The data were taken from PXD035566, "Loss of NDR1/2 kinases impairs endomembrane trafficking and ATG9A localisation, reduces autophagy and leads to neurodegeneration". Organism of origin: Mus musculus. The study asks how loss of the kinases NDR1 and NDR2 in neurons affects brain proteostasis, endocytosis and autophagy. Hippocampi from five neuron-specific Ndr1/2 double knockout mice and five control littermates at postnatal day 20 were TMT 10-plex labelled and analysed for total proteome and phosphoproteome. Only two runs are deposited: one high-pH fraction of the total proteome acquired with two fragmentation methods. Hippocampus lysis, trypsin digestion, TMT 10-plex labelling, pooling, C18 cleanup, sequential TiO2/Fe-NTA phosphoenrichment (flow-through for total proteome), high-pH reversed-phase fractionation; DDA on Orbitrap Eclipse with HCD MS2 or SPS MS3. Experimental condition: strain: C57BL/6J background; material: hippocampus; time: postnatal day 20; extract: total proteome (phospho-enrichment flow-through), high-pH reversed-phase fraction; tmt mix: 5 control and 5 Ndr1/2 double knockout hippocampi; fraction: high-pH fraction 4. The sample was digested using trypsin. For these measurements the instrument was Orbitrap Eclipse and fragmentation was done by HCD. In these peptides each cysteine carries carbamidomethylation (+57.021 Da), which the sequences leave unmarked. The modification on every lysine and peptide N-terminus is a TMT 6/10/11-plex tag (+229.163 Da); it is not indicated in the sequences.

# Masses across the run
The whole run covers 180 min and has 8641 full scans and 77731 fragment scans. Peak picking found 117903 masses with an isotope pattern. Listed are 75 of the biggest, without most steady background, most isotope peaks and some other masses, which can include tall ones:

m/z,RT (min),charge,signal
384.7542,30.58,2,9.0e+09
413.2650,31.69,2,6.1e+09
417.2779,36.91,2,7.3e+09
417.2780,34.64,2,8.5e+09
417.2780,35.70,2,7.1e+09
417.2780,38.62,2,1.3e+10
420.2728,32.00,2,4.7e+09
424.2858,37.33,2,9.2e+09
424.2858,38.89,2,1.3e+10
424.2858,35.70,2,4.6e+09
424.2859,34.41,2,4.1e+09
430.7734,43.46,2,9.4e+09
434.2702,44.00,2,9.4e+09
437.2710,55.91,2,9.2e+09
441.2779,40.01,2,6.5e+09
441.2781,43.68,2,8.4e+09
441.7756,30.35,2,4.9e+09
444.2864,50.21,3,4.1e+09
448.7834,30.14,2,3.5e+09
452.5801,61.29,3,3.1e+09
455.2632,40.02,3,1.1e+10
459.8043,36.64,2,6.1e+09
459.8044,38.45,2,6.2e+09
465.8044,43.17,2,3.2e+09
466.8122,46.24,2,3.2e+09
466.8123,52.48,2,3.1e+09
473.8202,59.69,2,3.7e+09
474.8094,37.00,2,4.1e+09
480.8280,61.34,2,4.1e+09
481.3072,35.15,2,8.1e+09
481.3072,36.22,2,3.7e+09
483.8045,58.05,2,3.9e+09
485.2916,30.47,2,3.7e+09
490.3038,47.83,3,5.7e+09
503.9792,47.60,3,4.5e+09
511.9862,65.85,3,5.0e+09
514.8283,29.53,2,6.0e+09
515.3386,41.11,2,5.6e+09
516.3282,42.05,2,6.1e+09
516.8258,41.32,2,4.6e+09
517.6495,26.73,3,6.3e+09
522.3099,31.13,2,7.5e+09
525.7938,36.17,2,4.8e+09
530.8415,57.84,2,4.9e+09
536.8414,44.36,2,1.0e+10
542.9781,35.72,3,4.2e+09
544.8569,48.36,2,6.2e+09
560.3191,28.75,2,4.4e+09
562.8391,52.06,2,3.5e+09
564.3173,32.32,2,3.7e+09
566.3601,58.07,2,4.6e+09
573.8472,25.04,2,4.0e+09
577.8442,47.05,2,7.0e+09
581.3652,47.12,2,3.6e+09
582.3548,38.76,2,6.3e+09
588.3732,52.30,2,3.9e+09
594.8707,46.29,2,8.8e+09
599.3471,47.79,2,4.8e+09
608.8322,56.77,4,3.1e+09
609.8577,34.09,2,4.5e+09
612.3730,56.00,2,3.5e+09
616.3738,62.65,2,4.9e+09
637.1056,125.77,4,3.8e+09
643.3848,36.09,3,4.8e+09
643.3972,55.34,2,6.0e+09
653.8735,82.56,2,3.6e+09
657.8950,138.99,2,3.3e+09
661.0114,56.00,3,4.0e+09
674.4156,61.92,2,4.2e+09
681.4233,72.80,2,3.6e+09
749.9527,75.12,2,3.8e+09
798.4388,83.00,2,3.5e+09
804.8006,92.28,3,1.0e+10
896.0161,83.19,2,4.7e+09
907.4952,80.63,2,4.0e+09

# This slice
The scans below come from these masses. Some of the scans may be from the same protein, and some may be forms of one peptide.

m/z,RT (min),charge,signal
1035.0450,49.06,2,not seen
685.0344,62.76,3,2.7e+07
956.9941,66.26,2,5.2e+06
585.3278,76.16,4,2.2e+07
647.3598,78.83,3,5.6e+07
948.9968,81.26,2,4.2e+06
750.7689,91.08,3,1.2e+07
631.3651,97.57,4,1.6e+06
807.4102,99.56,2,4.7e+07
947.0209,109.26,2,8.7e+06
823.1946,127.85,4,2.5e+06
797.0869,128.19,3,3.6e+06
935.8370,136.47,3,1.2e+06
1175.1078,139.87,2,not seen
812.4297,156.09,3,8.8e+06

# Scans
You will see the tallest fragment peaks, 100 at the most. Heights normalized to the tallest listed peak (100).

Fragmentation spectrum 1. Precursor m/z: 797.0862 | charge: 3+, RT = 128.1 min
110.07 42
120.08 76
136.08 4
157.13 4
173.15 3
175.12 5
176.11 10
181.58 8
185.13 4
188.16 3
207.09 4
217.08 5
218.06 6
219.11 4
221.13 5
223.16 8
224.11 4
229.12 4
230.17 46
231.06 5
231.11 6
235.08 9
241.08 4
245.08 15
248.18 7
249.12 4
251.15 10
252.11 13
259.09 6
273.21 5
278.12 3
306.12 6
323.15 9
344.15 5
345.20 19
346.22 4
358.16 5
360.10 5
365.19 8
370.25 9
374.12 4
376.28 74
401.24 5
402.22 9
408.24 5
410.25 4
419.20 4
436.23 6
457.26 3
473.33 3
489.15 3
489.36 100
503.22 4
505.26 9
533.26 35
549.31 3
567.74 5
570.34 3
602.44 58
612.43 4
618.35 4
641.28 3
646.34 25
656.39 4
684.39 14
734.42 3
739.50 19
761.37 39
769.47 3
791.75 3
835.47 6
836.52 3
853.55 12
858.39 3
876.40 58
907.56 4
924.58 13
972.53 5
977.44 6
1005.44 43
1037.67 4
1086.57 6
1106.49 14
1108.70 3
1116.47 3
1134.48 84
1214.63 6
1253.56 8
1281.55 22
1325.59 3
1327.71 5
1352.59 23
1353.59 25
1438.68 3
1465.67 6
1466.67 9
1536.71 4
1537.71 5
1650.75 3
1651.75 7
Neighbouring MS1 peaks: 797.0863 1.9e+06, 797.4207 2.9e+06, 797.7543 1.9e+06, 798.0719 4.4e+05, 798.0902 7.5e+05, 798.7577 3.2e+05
Top hit: DGMLDDEEFALANHLIK
Match confidence: 99%
Interpreted peaks: y1 +K 376.28 | y2 +I 489.36 | y3 +L 602.44 | y4 +H 739.50 | y4++ 370.25 | y5 +N 853.55 | y6 +A 924.58 | y7 +L 1037.67 | y8 +A 1108.70 | b1 +D 345.20 | b2 +G 402.22 | b3 +M 533.26 | b4 +L 646.34 | b5 +D 761.37 | b6 +D 876.40 | b7 +E 1005.44 | b8 +E 1134.48 | b9 +F 1281.55 | b10 +A 1352.59 | b11 +L 1465.67 | b12 +A 1536.71 | b13 +N 1650.75 | y5-NH3 836.52 | y6-NH3 907.56 | b6-H2O 858.39 | b8-H2O 1116.47 | a3 505.26 | a4 618.35 | a7 977.44 | a8 1106.49 | a9 1253.56 | int. AL-CO 157.13 | int. AL 185.13 | int. DE-CO 217.08 | int. FA 219.11 | int. HL-CO 223.16 | int. NH-CO 224.11 | int. LD 229.12 | int. DD 231.06 | int. EE-H2O 241.08 | int. DE 245.08 | int. HL 251.15 | int. NH 252.11 | int. EE 259.09 | int. ANH 323.15 | int. LDD 344.15 | int. DDE 360.10 | int. NHL 365.19 | int. DEE 374.12 | int. LANH 436.23 | int. DDEE 489.15 | immonium H 110.07 | immonium F 120.08 | whole tag 230.17 | b10 M+1 1353.59 | b11 M+1 1466.67 | b12 M+1 1537.71

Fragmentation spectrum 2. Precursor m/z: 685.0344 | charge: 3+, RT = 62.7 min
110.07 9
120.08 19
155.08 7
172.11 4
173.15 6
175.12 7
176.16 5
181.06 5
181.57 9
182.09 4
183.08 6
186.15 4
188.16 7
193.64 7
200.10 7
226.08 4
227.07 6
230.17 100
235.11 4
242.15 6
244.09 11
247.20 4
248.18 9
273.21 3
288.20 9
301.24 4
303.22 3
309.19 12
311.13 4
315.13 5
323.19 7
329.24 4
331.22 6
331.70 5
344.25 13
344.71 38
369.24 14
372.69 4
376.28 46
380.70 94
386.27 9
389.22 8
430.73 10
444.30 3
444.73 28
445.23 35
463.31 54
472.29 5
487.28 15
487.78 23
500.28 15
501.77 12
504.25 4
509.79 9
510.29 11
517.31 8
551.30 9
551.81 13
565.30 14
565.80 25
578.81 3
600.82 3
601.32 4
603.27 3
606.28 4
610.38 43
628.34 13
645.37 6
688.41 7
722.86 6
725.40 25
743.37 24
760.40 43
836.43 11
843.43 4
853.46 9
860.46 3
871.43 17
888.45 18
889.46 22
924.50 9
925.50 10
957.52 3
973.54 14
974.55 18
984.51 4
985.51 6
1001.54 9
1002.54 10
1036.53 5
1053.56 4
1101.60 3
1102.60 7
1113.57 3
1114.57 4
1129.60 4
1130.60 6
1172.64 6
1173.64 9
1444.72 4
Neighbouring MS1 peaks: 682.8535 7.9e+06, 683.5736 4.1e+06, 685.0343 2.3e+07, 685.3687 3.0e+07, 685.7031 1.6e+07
Top hit: RMQDQLQAQDFSK
Match confidence: 99%
Interpreted peaks: y1 +K 376.28 | y2 +S 463.31 | y3 +F 610.38 | y4 +D 725.40 | y5 +Q 853.46 | y6 +A 924.50 | b1 +R 386.27 | b1++ 193.64 | b2 +M 517.31 | b3 +Q 645.37 | b3++ 323.19 | b4 +D 760.40 | b4++ 380.70 | b5 +Q 888.45 | b5++ 444.73 | b6 +L 1001.54 | b7 +Q 1129.60 | b7++ 565.30 | b8++ +A 600.82 | y5-NH3 836.43 | b2-NH3 500.28 | b3-NH3 628.34 | b4-NH3 743.37 | b5-NH3 871.43 | b6-NH3 984.51 | a5 860.46 | a6 973.54 | a7 1101.60 | int. QA-CO 172.11 | int. QA 200.10 | int. FS 235.11 | int. QL 242.15 | int. QD 244.09 | int. AQD 315.13 | immonium F 120.08 | whole tag 230.17 | b8++ M+1 601.32 | y6 M+1 925.50 | b6 M+1 1002.54

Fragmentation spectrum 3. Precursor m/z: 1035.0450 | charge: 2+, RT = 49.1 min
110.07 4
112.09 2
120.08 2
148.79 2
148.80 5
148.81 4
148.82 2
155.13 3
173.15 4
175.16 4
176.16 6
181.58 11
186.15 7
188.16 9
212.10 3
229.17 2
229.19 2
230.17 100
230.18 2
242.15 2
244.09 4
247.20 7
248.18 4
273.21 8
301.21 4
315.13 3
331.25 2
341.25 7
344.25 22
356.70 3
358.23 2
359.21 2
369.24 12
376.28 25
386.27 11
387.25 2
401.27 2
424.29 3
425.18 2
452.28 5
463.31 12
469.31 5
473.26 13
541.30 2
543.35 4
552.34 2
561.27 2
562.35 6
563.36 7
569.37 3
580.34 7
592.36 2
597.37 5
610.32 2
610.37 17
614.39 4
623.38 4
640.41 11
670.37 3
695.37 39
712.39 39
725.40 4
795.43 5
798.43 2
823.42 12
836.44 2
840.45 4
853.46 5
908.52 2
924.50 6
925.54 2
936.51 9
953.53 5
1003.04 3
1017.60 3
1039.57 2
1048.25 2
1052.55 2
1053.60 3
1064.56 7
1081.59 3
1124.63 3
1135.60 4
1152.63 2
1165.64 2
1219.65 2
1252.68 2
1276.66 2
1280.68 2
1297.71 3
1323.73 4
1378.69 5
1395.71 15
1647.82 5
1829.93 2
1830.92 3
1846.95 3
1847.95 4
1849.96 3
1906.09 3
Compared with scan 2, the neutral mass is about 15.99 Da heavier. The peaks in common include scan 2's b1, y1, y2, y3, y4, y5 and y6.
Top hit: RM[Oxidation]QDQLQAQDFSK
Match confidence: 90%
Interpreted peaks: y1 +K 376.28 | y2 +S 463.31 | y3 +F 610.37 | y4 +D 725.40 | y5 +Q 853.46 | y6 +A 924.50 | y7 +Q 1052.55 | y8 +L 1165.64 | b1 +R 386.27 | y3-H2O 592.36 | y5-NH3 836.44 | y9-NH3 1276.66 | b2-CH4SO 469.31 | b3-CH4SO 597.37 | b4-CH4SO 712.39 | b5-CH4SO 840.45 | b6-CH4SO 953.53 | b7-CH4SO 1081.59 | b8-CH4SO 1152.63 | b9-CH4SO 1280.68 | b10-CH4SO 1395.71 | prec-CH4SO++ 1003.04 | immonium R-NH3 112.09 | immonium F 120.08 | whole tag 230.17

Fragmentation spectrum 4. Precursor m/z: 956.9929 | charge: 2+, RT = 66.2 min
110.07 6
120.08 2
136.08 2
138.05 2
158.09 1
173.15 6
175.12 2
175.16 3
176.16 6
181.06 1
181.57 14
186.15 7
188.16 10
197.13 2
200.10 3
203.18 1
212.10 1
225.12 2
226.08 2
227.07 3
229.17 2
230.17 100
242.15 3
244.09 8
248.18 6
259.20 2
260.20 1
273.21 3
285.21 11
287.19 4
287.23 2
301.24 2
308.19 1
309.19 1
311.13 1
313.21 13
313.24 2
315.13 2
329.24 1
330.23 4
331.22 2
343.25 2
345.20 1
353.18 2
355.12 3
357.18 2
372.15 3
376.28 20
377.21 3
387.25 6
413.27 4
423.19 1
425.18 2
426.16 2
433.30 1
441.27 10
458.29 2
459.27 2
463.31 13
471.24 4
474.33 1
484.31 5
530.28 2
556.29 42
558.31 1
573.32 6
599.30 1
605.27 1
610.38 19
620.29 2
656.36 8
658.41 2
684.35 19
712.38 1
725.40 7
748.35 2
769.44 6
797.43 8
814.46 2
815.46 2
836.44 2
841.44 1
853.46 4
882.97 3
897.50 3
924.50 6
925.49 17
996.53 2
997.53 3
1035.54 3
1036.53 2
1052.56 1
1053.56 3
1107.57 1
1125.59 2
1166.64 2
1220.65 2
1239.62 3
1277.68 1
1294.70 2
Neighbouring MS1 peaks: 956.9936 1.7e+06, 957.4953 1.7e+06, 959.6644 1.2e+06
Against scan 3, the neutral mass is about 156.10 Da lighter. Recurring here: scan 3's y1, y2, y3, y4, y5, y6 and y7.
Top hit: M[Oxidation]QDQLQAQDFSK
Match confidence: 99%
Interpreted peaks: y1 +K 376.28 | y2 +S 463.31 | y3 +F 610.38 | y4 +D 725.40 | y5 +Q 853.46 | y6 +A 924.50 | y7 +Q 1052.56 | b1 +M[Oxidation] 377.21 | b3 +QD 620.29 | b4 +Q 748.35 | y5-NH3 836.44 | y7-NH3 1035.54 | b2-CH4SO 441.27 | b3-CH4SO 556.29 | b4-CH4SO 684.35 | b5-CH4SO 797.43 | b6-CH4SO 925.49 | b7-CH4SO 996.53 | b9-CH4SO 1239.62 | immonium F 120.08 | whole tag 230.17 | b7-CH4SO M+1 997.53

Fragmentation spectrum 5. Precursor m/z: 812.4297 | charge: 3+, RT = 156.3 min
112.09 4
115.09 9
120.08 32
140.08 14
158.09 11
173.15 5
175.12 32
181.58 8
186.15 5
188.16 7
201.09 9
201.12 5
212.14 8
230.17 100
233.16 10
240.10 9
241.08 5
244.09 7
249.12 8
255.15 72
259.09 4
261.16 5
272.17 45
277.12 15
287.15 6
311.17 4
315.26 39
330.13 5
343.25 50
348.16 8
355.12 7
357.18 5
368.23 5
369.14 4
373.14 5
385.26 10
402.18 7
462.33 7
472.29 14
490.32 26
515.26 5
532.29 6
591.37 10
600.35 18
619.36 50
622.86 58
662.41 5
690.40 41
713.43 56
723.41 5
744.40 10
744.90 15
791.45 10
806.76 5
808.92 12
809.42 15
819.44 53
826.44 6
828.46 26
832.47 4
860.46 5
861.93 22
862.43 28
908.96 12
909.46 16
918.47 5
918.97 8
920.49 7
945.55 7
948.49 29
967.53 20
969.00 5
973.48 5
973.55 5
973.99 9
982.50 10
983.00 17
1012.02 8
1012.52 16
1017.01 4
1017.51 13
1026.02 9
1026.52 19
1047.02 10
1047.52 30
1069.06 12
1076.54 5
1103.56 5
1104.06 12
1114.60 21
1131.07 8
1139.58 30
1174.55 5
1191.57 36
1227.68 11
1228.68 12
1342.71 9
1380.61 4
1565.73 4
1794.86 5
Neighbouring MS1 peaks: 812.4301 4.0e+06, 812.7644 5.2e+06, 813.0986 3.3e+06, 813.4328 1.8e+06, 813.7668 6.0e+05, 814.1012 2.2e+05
Top hit: LFEAEEQDLFRDIQSLPR
Match confidence: 99%
Interpreted peaks: y1 +R 175.12 | y2 +P 272.17 | y3 +L 385.26 | y4 +S 472.29 | y5 +Q 600.35 | y6 +I 713.43 | y7 +D 828.46 | y10++ +LFR 622.86 | y12++ +QD 744.40 | y13++ +E 808.92 | y15++ +AE 908.96 | y16++ +E 973.48 | y17++ +F 1047.02 | b1 +L 343.25 | b2 +F 490.32 | b3 +E 619.36 | b4 +A 690.40 | b5 +E 819.44 | b6 +E 948.49 | b7 +Q 1076.54 | b8 +D 1191.57 | b12++ 861.93 | b13++ +I 918.47 | b14++ +Q 982.50 | b15++ +S 1026.02 | y1-NH3 158.09 | y2-NH3 255.15 | y3-NH3 368.23 | y8-NH3 967.53 | y9-NH3 1114.60 | y10-NH3 1227.68 | y11-NH3 1342.71 | b8-NH3 1174.55 | b13-H2O++ 909.46 | b14-NH3++ 973.99 | b15-H2O++ 1017.01 | b15-NH3++ 1017.51 | a1 315.26 | a2 462.33 | a3 591.37 | a4 662.41 | a5 791.45 | a6 920.49 | prec-NH3+++ 806.76 | int. EA 201.09 | int. SL 201.12 | int. LF-CO 233.16 | int. EE-H2O 241.08 | int. QD 244.09 | int. FE-CO 249.12 | int. EE 259.09 | int. LF 261.16 | int. FE 277.12 | int. EAE 330.13 | int. FEA 348.16 | int. EQD-H2O 355.12 | int. QDL 357.18 | int. EQD 373.14 | int. DLFR 532.29 | immonium R-NH3 112.09 | immonium F 120.08 | whole tag 230.17 | y12++ M+1 744.90 | y13++ M+1 809.42 | b12++ M+1 862.43 | b13++ M+1 918.97 | b14++ M+1 983.00 | b15++ M+1 1026.52 | y10-NH3 M+1 1228.68

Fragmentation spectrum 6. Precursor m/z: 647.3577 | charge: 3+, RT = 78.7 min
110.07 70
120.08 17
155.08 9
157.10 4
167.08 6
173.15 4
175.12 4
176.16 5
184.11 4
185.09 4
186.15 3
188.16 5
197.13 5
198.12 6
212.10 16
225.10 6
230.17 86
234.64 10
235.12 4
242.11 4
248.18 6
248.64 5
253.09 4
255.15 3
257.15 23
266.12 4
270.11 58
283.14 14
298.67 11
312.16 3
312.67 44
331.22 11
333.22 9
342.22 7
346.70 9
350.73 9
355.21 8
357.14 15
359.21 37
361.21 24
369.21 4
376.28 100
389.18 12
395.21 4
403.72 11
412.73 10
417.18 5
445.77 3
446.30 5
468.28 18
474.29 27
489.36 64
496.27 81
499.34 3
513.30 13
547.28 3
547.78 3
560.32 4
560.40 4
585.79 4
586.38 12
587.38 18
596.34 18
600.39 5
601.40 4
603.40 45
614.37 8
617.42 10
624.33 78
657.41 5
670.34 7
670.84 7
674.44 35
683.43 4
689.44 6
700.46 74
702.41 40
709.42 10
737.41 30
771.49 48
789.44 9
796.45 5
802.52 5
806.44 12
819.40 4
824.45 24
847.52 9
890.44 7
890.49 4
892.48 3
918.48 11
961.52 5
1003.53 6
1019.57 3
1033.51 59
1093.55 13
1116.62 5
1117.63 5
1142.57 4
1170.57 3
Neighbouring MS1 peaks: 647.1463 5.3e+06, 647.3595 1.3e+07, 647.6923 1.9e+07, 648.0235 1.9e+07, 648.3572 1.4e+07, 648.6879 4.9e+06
Top hit: EHQISPGDFPNLK
Match confidence: 99%
Interpreted peaks: y1 +K 376.28 | y2 +L 489.36 | y3 +N 603.40 | y4 +P 700.46 | y4++ 350.73 | y5 +F 847.52 | y7 +GD 1019.57 | y8 +P 1116.62 | b1 +E 359.21 | b2 +H 496.27 | b2++ 248.64 | b3 +Q 624.33 | b3++ 312.67 | b4 +I 737.41 | b4++ 369.21 | b5 +S 824.45 | b5++ 412.73 | b8 +PGD 1093.55 | b8++ 547.28 | y3-NH3 586.38 | y4-NH3 683.43 | y4-NH3++ 342.22 | b5-H2O 806.44 | b5-H2O++ 403.72 | a1 331.22 | a2 468.28 | a3 596.34 | a4 709.42 | a5 796.45 | int. PG 155.08 | int. SP-CO 157.10 | int. SP-H2O 167.08 | int. PN-CO 184.11 | int. SP 185.09 | int. PN 212.10 | int. SPG 242.11 | int. HQ 266.12 | int. PGD 270.11 | int. SPGD 357.14 | int. PGDF 417.18 | immonium H 110.07 | immonium F 120.08 | whole tag 230.17 | b8++ M+1 547.78 | y8 M+1 1117.63

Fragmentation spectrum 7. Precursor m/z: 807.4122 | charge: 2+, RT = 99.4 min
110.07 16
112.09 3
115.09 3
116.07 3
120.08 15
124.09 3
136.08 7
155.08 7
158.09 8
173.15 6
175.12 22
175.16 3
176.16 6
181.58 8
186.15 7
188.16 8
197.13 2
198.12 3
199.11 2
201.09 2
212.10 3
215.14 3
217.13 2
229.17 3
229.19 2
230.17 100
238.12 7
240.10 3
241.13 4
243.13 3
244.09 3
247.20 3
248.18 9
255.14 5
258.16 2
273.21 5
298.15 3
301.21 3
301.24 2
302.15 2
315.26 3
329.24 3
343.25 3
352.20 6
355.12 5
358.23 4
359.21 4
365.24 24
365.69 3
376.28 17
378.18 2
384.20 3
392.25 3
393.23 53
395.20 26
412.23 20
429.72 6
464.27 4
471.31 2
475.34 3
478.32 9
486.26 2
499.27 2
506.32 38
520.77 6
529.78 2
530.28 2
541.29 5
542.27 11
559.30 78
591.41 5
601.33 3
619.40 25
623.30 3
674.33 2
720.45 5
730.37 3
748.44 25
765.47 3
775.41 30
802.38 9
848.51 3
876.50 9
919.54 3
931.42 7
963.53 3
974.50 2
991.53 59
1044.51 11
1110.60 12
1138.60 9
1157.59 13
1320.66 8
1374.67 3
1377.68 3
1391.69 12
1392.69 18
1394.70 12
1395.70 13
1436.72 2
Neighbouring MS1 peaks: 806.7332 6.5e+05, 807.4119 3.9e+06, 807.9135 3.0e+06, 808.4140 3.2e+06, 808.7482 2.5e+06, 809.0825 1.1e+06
Top hit: YLLEQDFPGM[Oxidation]R
Match confidence: 99%
Interpreted peaks: y1 +R 175.12 | y5 623.30 | b1 +Y 393.23 | b2 +L 506.32 | b3 +L 619.40 | b4 +E 748.44 | b5 +Q 876.50 | b6 +D 991.53 | b7 +F 1138.60 | y1-NH3 158.09 | y2-CH4SO 258.16 | y4-CH4SO 412.23 | y5-CH4SO 559.30 | y6-CH4SO 674.33 | y7-CH4SO 802.38 | y8-CH4SO 931.42 | y9-CH4SO 1044.51 | y10-CH4SO 1157.59 | b6-NH3 974.50 | a1 365.24 | a2 478.32 | a3 591.41 | a4 720.45 | a5 848.51 | a6 963.53 | a7 1110.60 | prec-CH4SO++ 775.41 | int. FPG 302.15 | immonium R-NH3 112.09 | immonium F 120.08 | immonium Y 136.08 | whole tag 230.17

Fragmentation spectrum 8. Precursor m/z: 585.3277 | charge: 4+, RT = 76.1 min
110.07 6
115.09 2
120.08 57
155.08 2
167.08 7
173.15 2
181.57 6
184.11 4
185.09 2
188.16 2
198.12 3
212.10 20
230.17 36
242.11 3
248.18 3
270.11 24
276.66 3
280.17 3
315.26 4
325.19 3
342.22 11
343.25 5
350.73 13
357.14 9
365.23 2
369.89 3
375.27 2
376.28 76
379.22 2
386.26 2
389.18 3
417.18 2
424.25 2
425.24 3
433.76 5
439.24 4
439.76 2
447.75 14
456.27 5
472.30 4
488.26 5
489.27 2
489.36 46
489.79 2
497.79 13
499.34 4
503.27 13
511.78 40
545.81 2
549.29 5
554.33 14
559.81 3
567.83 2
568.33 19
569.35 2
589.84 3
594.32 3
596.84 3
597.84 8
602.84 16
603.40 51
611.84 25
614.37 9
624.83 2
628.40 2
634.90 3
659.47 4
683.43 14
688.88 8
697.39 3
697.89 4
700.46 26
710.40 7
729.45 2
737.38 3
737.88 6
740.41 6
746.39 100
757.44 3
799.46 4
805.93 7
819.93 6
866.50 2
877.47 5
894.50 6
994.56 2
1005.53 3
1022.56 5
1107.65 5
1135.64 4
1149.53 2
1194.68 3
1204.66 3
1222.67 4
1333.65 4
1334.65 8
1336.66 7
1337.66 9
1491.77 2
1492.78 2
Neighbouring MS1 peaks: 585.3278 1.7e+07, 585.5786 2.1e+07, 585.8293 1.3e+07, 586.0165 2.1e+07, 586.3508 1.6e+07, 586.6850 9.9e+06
Against scan 6, the neutral mass is about 398.23 Da heavier. Shared peaks include that scan's y1, y2, y3, y4 and y4++. Moved by the same mass, divided by the ion's charge: that scan's b1 to 757.44 (b4 here), b2 to 894.50 (b5 here), b2++ to 447.75 (b5++ here), b3 to 1022.56 (b6 here), b3++ to 511.78 (b6++ here).
Top hit: IEREHQISPGDFPNLK
Match confidence: 99%
Interpreted peaks: y1 +K 376.28 | y2 +L 489.36 | y3 +N 603.40 | y4 +P 700.46 | y4++ 350.73 | b1 +I 343.25 | b2 +E 472.30 | b3 +R 628.40 | b4 +E 757.44 | b4++ 379.22 | b5 +H 894.50 | b5++ 447.75 | b6 +Q 1022.56 | b6++ 511.78 | b7 +I 1135.64 | b7++ 568.33 | b8 +S 1222.67 | b8++ 611.84 | b10++ +PG 688.88 | b11 +D 1491.77 | b11++ 746.39 | b12++ +F 819.93 | y4-NH3 683.43 | y4-NH3++ 342.22 | b4-NH3 740.41 | b5-NH3 877.47 | b5-NH3++ 439.24 | b6-NH3 1005.53 | b6-NH3++ 503.27 | b7-NH3++ 559.81 | b8-H2O 1204.66 | b8-H2O++ 602.84 | b11-H2O++ 737.38 | b11-NH3++ 737.88 | a1 315.26 | a4 729.45 | a5 866.50 | a6 994.56 | a7 1107.65 | a8 1194.68 | int. PG 155.08 | int. SP-H2O 167.08 | int. PN-CO 184.11 | int. SP 185.09 | int. PN 212.10 | int. SPG 242.11 | int. PGD 270.11 | int. PNL 325.19 | int. SPGD 357.14 | int. PGDF 417.18 | immonium H 110.07 | immonium F 120.08 | whole tag 230.17 | b11 M+1 1492.78

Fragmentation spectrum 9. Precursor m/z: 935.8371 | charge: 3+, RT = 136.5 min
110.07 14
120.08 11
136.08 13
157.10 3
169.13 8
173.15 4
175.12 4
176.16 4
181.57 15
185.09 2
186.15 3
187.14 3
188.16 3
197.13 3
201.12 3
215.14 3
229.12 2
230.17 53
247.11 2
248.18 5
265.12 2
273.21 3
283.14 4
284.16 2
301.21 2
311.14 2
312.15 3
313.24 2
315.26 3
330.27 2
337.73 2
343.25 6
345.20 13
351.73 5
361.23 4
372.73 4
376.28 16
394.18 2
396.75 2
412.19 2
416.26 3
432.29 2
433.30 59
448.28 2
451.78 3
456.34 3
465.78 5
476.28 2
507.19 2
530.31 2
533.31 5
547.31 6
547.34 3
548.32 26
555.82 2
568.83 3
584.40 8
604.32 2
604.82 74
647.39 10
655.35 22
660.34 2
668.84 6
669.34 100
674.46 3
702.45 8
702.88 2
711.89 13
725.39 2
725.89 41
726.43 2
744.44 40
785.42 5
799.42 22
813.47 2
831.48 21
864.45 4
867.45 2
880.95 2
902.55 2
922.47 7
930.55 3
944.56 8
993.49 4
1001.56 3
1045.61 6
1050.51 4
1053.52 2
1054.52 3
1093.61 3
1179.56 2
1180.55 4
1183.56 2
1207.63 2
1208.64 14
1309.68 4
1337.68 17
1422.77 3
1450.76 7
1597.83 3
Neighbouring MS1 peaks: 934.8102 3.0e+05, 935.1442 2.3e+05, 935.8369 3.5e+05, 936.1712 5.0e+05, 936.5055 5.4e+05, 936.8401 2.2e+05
Top hit: DKPMYDEIFYTLSPVDGK
Match confidence: 99%
Interpreted peaks: y1 +K 376.28 | y2 +G 433.30 | y3 +D 548.32 | y4 +V 647.39 | y5 +P 744.44 | y5++ 372.73 | y6 +S 831.48 | y7 +L 944.56 | y8 +T 1045.61 | b1 +D 345.20 | b2 +K 702.45 | b2++ 351.73 | b4 +PM 930.55 | b4++ 465.78 | b5 +Y 1093.61 | b5++ 547.31 | b6 +D 1208.64 | b6++ 604.82 | b7 +E 1337.68 | b7++ 669.34 | b8 +I 1450.76 | b8++ 725.89 | b9 +F 1597.83 | b9++ 799.42 | b10++ +Y 880.95 | y3-H2O 530.31 | y5-H2O 726.43 | y6-H2O 813.47 | b7-H2O++ 660.34 | b11-H2O++ 922.47 | a2 674.46 | a4 902.55 | a7 1309.68 | a8 1422.77 | int. SP-CO 157.10 | int. PV-CO 169.13 | int. SP 185.09 | int. TL-CO 187.14 | int. PV 197.13 | int. LS 201.12 | int. TL 215.14 | int. YT-H2O 247.11 | int. YT 265.12 | int. FY-CO 283.14 | int. SPV 284.16 | int. FY 311.14 | int. PVD 312.15 | int. FYT-H2O 394.18 | int. FYT 412.19 | int. PMYD 507.19 | immonium F 120.08 | immonium Y 136.08 | whole tag 230.17

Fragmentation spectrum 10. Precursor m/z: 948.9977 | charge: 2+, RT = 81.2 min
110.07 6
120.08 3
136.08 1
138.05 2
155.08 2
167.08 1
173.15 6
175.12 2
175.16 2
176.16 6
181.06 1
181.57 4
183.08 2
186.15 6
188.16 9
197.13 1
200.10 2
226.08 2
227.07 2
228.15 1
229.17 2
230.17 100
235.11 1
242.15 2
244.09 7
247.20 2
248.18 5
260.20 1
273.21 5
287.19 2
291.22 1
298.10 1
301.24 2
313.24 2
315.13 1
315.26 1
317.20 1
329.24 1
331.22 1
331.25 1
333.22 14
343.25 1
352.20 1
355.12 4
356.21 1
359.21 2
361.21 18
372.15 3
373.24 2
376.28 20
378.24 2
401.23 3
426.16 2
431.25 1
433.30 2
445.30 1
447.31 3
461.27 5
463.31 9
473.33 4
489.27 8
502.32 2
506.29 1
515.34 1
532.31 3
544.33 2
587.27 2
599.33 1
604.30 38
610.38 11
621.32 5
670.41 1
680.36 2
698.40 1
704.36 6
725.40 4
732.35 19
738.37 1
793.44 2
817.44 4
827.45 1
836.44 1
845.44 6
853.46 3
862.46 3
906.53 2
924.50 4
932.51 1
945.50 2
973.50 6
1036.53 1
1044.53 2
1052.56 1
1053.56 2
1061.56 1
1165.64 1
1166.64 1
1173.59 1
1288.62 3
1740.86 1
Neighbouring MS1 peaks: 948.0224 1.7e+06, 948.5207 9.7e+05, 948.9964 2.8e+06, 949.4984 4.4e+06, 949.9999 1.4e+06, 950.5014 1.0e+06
Compared with scan 4, the neutral mass is about 15.99 Da lighter. Shared peaks include scan 4's y1, y2, y3, y4, y5, y6 and y7. Moved by the same mass: scan 4's b1 to 361.21, b3 to 604.30, b4 to 732.35.
Top hit: MQDQLQAQDFSK
Match confidence: 99%
Interpreted peaks: y1 +K 376.28 | y2 +S 463.31 | y3 +F 610.38 | y4 +D 725.40 | y5 +Q 853.46 | y6 +A 924.50 | y7 +Q 1052.56 | y8 +L 1165.64 | b1 +M 361.21 | b2 +Q 489.27 | b3 +D 604.30 | b4 +Q 732.35 | b5 +L 845.44 | b6 +Q 973.50 | b7 +A 1044.53 | y2-H2O 445.30 | y5-NH3 836.44 | b3-NH3 587.27 | a1 333.22 | a2 461.27 | a4 704.36 | a5 817.44 | a6 945.50 | int. AQD 315.13 | int. QDQ 372.15 | immonium F 120.08 | whole tag 230.17 | y8 M+1 1166.64

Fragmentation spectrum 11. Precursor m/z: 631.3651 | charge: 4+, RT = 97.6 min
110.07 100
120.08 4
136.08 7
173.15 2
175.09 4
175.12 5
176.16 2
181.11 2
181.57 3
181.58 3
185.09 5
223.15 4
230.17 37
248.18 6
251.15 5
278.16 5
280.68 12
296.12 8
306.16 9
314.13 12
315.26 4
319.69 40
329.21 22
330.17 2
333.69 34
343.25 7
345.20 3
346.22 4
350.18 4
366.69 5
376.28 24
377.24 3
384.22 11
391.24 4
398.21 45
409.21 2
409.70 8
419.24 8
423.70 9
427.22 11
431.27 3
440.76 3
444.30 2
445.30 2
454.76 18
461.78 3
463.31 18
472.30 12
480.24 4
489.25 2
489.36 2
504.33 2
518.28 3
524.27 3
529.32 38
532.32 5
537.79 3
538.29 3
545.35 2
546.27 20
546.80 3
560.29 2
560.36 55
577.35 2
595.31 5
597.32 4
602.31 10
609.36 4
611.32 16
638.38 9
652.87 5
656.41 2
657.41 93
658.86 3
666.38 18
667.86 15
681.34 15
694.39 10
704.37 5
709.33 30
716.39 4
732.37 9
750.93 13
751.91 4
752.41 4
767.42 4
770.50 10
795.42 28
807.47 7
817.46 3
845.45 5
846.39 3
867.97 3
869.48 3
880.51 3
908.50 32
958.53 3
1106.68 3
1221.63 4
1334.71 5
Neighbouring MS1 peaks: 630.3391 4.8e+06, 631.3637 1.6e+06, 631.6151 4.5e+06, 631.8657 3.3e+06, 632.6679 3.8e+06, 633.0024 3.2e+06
Top hit: LEGHELPSELPAHLLPPSK
Match confidence: 99%
Interpreted peaks: y1 +K 376.28 | y2 +S 463.31 | y3 +P 560.36 | y3++ 280.68 | y4 +P 657.41 | y4++ 329.21 | y5 +L 770.50 | b1 +L 343.25 | b2 +E 472.30 | b3 +G 529.32 | b4 +H 666.38 | b4++ 333.69 | b5 +E 795.42 | b5++ 398.21 | b6 +L 908.50 | b6++ 454.76 | b8++ +PS 546.80 | b9 +E 1221.63 | b9++ 611.32 | b10 +L 1334.71 | b10++ 667.86 | b11++ +P 716.39 | b12++ +A 751.91 | y2-H2O 445.30 | y2-H2O++ 223.15 | y5-NH3++ 377.24 | y12-NH3++ 750.93 | b8-H2O++ 537.79 | b9-H2O++ 602.31 | b10-H2O++ 658.86 | b14-H2O++ 867.97 | a1 315.26 | a2 444.30 | a4 638.38 | a5 767.42 | a6 880.51 | int. PS 185.09 | int. HL 251.15 | int. PSE-H2O 296.12 | int. PAH 306.16 | int. PSE 314.13 | int. SEL 330.17 | int. LPAH 419.24 | int. ELPS 427.22 | int. PSELP 524.27 | int. PAHLL 532.32 | int. PSELPA 595.31 | immonium H 110.07 | whole tag 230.17 | b8-H2O++ M+1 538.29 | b12++ M+1 752.41

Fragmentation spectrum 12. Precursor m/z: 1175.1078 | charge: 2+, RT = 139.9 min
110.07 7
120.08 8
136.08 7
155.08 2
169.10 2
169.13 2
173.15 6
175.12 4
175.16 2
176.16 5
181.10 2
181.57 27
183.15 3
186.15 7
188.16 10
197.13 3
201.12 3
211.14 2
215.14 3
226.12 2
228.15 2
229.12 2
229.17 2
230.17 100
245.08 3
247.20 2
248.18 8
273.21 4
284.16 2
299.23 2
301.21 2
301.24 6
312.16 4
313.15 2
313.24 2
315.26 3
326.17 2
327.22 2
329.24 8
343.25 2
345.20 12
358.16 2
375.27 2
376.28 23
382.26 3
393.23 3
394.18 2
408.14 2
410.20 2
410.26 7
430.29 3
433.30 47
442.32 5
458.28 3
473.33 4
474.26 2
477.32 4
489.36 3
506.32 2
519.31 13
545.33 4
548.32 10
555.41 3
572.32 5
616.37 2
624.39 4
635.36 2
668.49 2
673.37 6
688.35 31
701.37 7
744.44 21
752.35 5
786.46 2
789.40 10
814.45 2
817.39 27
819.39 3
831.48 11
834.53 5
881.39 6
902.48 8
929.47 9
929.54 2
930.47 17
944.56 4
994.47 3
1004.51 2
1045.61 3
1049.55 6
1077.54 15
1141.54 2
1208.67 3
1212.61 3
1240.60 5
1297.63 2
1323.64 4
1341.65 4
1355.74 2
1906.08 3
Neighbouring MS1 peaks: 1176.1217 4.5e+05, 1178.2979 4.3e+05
Against scan 9, this peptide measures about 456.29 Da lighter. The peaks in common include scan 9's y1, y2, y3, y5, y6, y7 and y8. Moved by the same mass: that scan's b4 to 474.26 (b2 here), b6 to 752.35 (b4 here), b7 to 881.39 (b5 here), b8 to 994.47 (b6 here), b9 to 1141.54 (b7 here).
Top hit: PM[Oxidation]YDEIFYTLSPVDGK
Match confidence: 98%
Interpreted peaks: y1 +K 376.28 | y2 +G 433.30 | y3 +D 548.32 | y5 +PV 744.44 | y6 +S 831.48 | y7 +L 944.56 | y8 +T 1045.61 | y9 +Y 1208.67 | y10 +F 1355.74 | b1 +P 327.22 | b2 +M[Oxidation] 474.26 | b4 +YD 752.35 | b5 +E 881.39 | b6 +I 994.47 | b7 +F 1141.54 | y6-NH3 814.45 | y14-H2O++ 929.47 | b2-CH4SO 410.26 | b4-CH4SO 688.35 | b5-CH4SO 817.39 | b6-CH4SO 930.47 | b7-CH4SO 1077.54 | b8-CH4SO 1240.60 | b9-CH4SO 1341.65 | a1 299.23 | int. SPV 284.16 | int. PVD 312.16 | int. DEI 358.16 | int. YDE 408.14 | immonium F 120.08 | immonium Y 136.08 | whole tag 230.17

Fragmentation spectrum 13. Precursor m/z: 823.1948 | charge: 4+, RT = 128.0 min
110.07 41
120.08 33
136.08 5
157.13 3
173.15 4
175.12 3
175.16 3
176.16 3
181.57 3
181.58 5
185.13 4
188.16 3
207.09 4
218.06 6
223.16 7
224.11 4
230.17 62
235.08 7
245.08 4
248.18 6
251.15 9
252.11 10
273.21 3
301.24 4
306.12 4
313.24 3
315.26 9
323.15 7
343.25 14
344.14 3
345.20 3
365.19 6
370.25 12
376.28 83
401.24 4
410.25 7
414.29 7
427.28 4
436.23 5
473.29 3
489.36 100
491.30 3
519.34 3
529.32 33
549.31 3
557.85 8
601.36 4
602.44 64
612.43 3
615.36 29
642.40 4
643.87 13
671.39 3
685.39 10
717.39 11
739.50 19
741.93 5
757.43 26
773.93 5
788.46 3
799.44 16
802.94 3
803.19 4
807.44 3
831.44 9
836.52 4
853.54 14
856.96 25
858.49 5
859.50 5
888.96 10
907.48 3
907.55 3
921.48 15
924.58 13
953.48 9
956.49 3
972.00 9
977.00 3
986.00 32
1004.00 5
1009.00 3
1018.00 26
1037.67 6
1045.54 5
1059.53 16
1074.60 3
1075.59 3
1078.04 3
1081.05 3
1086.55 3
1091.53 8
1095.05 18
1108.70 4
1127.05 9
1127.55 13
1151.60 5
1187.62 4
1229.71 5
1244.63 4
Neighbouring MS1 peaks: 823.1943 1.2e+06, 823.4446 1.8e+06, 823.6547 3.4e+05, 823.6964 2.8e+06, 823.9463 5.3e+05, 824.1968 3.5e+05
Compared with scan 1, this peptide measures about 900.51 Da heavier. Shared peaks include that scan's y2, y3, y4, y4++, y5, y6, y7 and y8.
Top hit: LADIDKDGM[Oxidation]LDDEEFALANHLIK
Match confidence: 99%
Interpreted peaks: y1 +K 376.28 | y2 +I 489.36 | y3 +L 602.44 | y4 +H 739.50 | y4++ 370.25 | y5 +N 853.54 | y5++ 427.28 | y6 +A 924.58 | y7 +L 1037.67 | y7++ 519.34 | y8 +A 1108.70 | b1 +L 343.25 | b2 +A 414.29 | b3 +D 529.32 | b4 +I 642.40 | b5 +D 757.43 | b6++ +K 557.85 | b7 +D 1229.71 | b7++ 615.36 | b8++ +G 643.87 | b9++ +M[Oxidation] 717.39 | b10++ +L 773.93 | b11++ +D 831.44 | b12++ +D 888.96 | b13++ +E 953.48 | b14++ +E 1018.00 | b15++ +F 1091.53 | b16++ +A 1127.05 | y5-NH3 836.52 | y6-NH3 907.55 | b14-H2O++ 1009.00 | a1 315.26 | int. AL-CO 157.13 | int. AL 185.13 | int. HL-CO 223.16 | int. NH-CO 224.11 | int. DE 245.08 | int. HL 251.15 | int. NH 252.11 | int. ANH 323.15 | int. DID 344.14 | int. NHL 365.19 | int. LANH 436.23 | int. DK 473.29 | immonium H 110.07 | immonium F 120.08 | whole tag 230.17 | b16++ M+1 1127.55

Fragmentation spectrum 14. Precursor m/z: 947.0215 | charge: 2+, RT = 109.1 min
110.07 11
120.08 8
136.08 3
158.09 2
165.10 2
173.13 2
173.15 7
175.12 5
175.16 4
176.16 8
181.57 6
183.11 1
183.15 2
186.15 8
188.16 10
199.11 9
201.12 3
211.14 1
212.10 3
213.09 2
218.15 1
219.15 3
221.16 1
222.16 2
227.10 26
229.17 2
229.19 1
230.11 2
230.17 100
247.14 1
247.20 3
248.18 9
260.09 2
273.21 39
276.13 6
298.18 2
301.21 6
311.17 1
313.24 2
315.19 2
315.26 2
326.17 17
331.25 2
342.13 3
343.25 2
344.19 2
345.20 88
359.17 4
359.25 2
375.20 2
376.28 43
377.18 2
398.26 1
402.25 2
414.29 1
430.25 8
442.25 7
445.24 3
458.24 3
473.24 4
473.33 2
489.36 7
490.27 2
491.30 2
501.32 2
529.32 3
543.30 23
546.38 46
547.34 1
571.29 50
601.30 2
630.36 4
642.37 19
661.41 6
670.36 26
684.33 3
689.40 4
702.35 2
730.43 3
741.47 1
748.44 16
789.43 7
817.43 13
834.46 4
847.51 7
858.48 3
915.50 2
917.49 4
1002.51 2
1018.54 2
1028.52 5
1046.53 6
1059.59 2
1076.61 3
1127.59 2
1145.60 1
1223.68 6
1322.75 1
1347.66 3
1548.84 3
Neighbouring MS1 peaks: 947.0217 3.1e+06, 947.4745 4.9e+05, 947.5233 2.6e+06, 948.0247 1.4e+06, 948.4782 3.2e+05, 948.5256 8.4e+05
Top hit: DPEVFQTVSDGLK
Match confidence: 99%
Interpreted peaks: y1 +K 376.28 | y2 +L 489.36 | y3 +G 546.38 | y4 +D 661.41 | y5 +S 748.44 | y6 +V 847.51 | y8 +QT 1076.61 | y9 +F 1223.68 | y10 +V 1322.75 | y12 +PE 1548.84 | b1 +D 345.20 | b2 +P 442.25 | b3 +E 571.29 | b4 +V 670.36 | b5 +F 817.43 | b7 +QT 1046.53 | b8 +V 1145.60 | b10 +SD 1347.66 | y1-NH3 359.25 | y5-H2O 730.43 | y8-NH3 1059.59 | b7-H2O 1028.52 | b8-H2O 1127.59 | a3 543.30 | a4 642.37 | a5 789.43 | a7 1018.54 | int. TV-CO 173.13 | int. TV-H2O 183.11 | int. PE-CO 199.11 | int. TV 201.12 | int. QT-H2O 212.10 | int. VF-CO 219.15 | int. PE 227.10 | int. QT 230.11 | int. VF 247.14 | int. SDG 260.09 | int. FQ 276.13 | int. PEV 326.17 | int. FQT-H2O 359.17 | int. VFQ 375.20 | int. FQT 377.18 | int. PEVF 473.24 | int. PEVFQ 601.30 | int. PEVFQT 702.35 | immonium F 120.08 | whole tag 230.17

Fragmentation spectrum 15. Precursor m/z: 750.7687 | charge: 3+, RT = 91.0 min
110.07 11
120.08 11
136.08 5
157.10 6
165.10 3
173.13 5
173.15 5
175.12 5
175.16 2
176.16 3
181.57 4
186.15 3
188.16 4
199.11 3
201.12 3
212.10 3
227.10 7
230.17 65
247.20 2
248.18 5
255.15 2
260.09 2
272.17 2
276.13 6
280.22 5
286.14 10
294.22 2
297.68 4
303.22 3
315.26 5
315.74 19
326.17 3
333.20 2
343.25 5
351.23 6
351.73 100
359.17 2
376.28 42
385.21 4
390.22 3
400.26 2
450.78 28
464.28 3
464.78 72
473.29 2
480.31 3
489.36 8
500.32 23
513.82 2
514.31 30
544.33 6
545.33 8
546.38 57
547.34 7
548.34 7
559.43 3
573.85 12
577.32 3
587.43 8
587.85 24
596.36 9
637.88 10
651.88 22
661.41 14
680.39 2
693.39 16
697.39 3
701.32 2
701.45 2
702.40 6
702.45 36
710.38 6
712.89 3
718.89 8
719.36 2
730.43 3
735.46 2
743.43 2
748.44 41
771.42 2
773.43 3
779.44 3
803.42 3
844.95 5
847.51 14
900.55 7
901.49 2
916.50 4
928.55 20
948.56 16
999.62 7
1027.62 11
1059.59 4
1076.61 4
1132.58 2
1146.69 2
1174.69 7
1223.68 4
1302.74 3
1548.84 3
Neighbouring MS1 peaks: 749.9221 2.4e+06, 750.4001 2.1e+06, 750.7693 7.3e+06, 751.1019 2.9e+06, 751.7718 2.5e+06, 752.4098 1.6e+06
Against scan 14, the neutral mass is about 357.26 Da heavier. Shared peaks include that scan's y2, y3, y4, y5, y6, y8, y9 and y12. Shifted by that mass: that scan's b1 to 702.45 (b2 here), b3 to 928.55 (b4 here), b4 to 1027.62 (b5 here), b5 to 1174.69 (b6 here).
Top hit: KDPEVFQTVSDGLK
Match confidence: 99%
Interpreted peaks: y1 +K 376.28 | y2 +L 489.36 | y3 +G 546.38 | y4 +D 661.41 | y5 +S 748.44 | y6 +V 847.51 | y7 +T 948.56 | y8 +Q 1076.61 | y9 +F 1223.68 | y12 +PEV 1548.84 | b1 +K 587.43 | b1++ 294.22 | b2 +D 702.45 | b2++ 351.73 | b3++ +P 400.26 | b4 +E 928.55 | b4++ 464.78 | b5 +V 1027.62 | b5++ 514.31 | b6 +F 1174.69 | b6++ 587.85 | b7 +Q 1302.74 | b7++ 651.88 | b8++ +T 702.40 | y5-H2O 730.43 | y8-NH3 1059.59 | b8-H2O++ 693.39 | a1 559.43 | a4 900.55 | a5 999.62 | a6 1146.69 | int. TV-CO 173.13 | int. PE-CO 199.11 | int. TV 201.12 | int. PE 227.10 | int. SDG 260.09 | int. FQ 276.13 | int. DGL 286.14 | int. PEV 326.17 | immonium F 120.08 | whole tag 230.17

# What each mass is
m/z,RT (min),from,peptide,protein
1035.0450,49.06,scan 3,RM[Oxidation]QDQLQAQDFSK,Ehd3
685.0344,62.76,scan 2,RMQDQLQAQDFSK,Ehd3
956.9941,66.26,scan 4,M[Oxidation]QDQLQAQDFSK,Ehd3
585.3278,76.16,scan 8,IEREHQISPGDFPNLK,Ehd3
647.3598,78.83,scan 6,EHQISPGDFPNLK,Ehd3
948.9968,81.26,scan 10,MQDQLQAQDFSK,Ehd3
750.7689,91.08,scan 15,KDPEVFQTVSDGLK,Ehd3
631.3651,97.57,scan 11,LEGHELPSELPAHLLPPSK,Ehd3
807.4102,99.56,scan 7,YLLEQDFPGM[Oxidation]R,Ehd3 (or a close relative)
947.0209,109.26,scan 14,DPEVFQTVSDGLK,Ehd3
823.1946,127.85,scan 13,LADIDKDGM[Oxidation]LDDEEFALANHLIK,Ehd3
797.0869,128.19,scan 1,DGMLDDEEFALANHLIK,Ehd3
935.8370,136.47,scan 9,DKPMYDEIFYTLSPVDGK,Ehd3
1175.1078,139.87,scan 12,PM[Oxidation]YDEIFYTLSPVDGK,Ehd3
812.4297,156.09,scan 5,LFEAEEQDLFRDIQSLPR,Ehd3

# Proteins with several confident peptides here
- Scans 1, 2, 3, 4, 5, 6, 7, 8, 9, 10, 11, 12, 13, 14 and 15: 13 peptides of EH domain-containing protein 3 (Ehd3, Q9QXY6). These scans cover residues 13-26, 77-87, 270-287, 342-370, 444-461, 487-509 and 512-530 of its 535 residues. 1 of the peptides could also come from a close relative.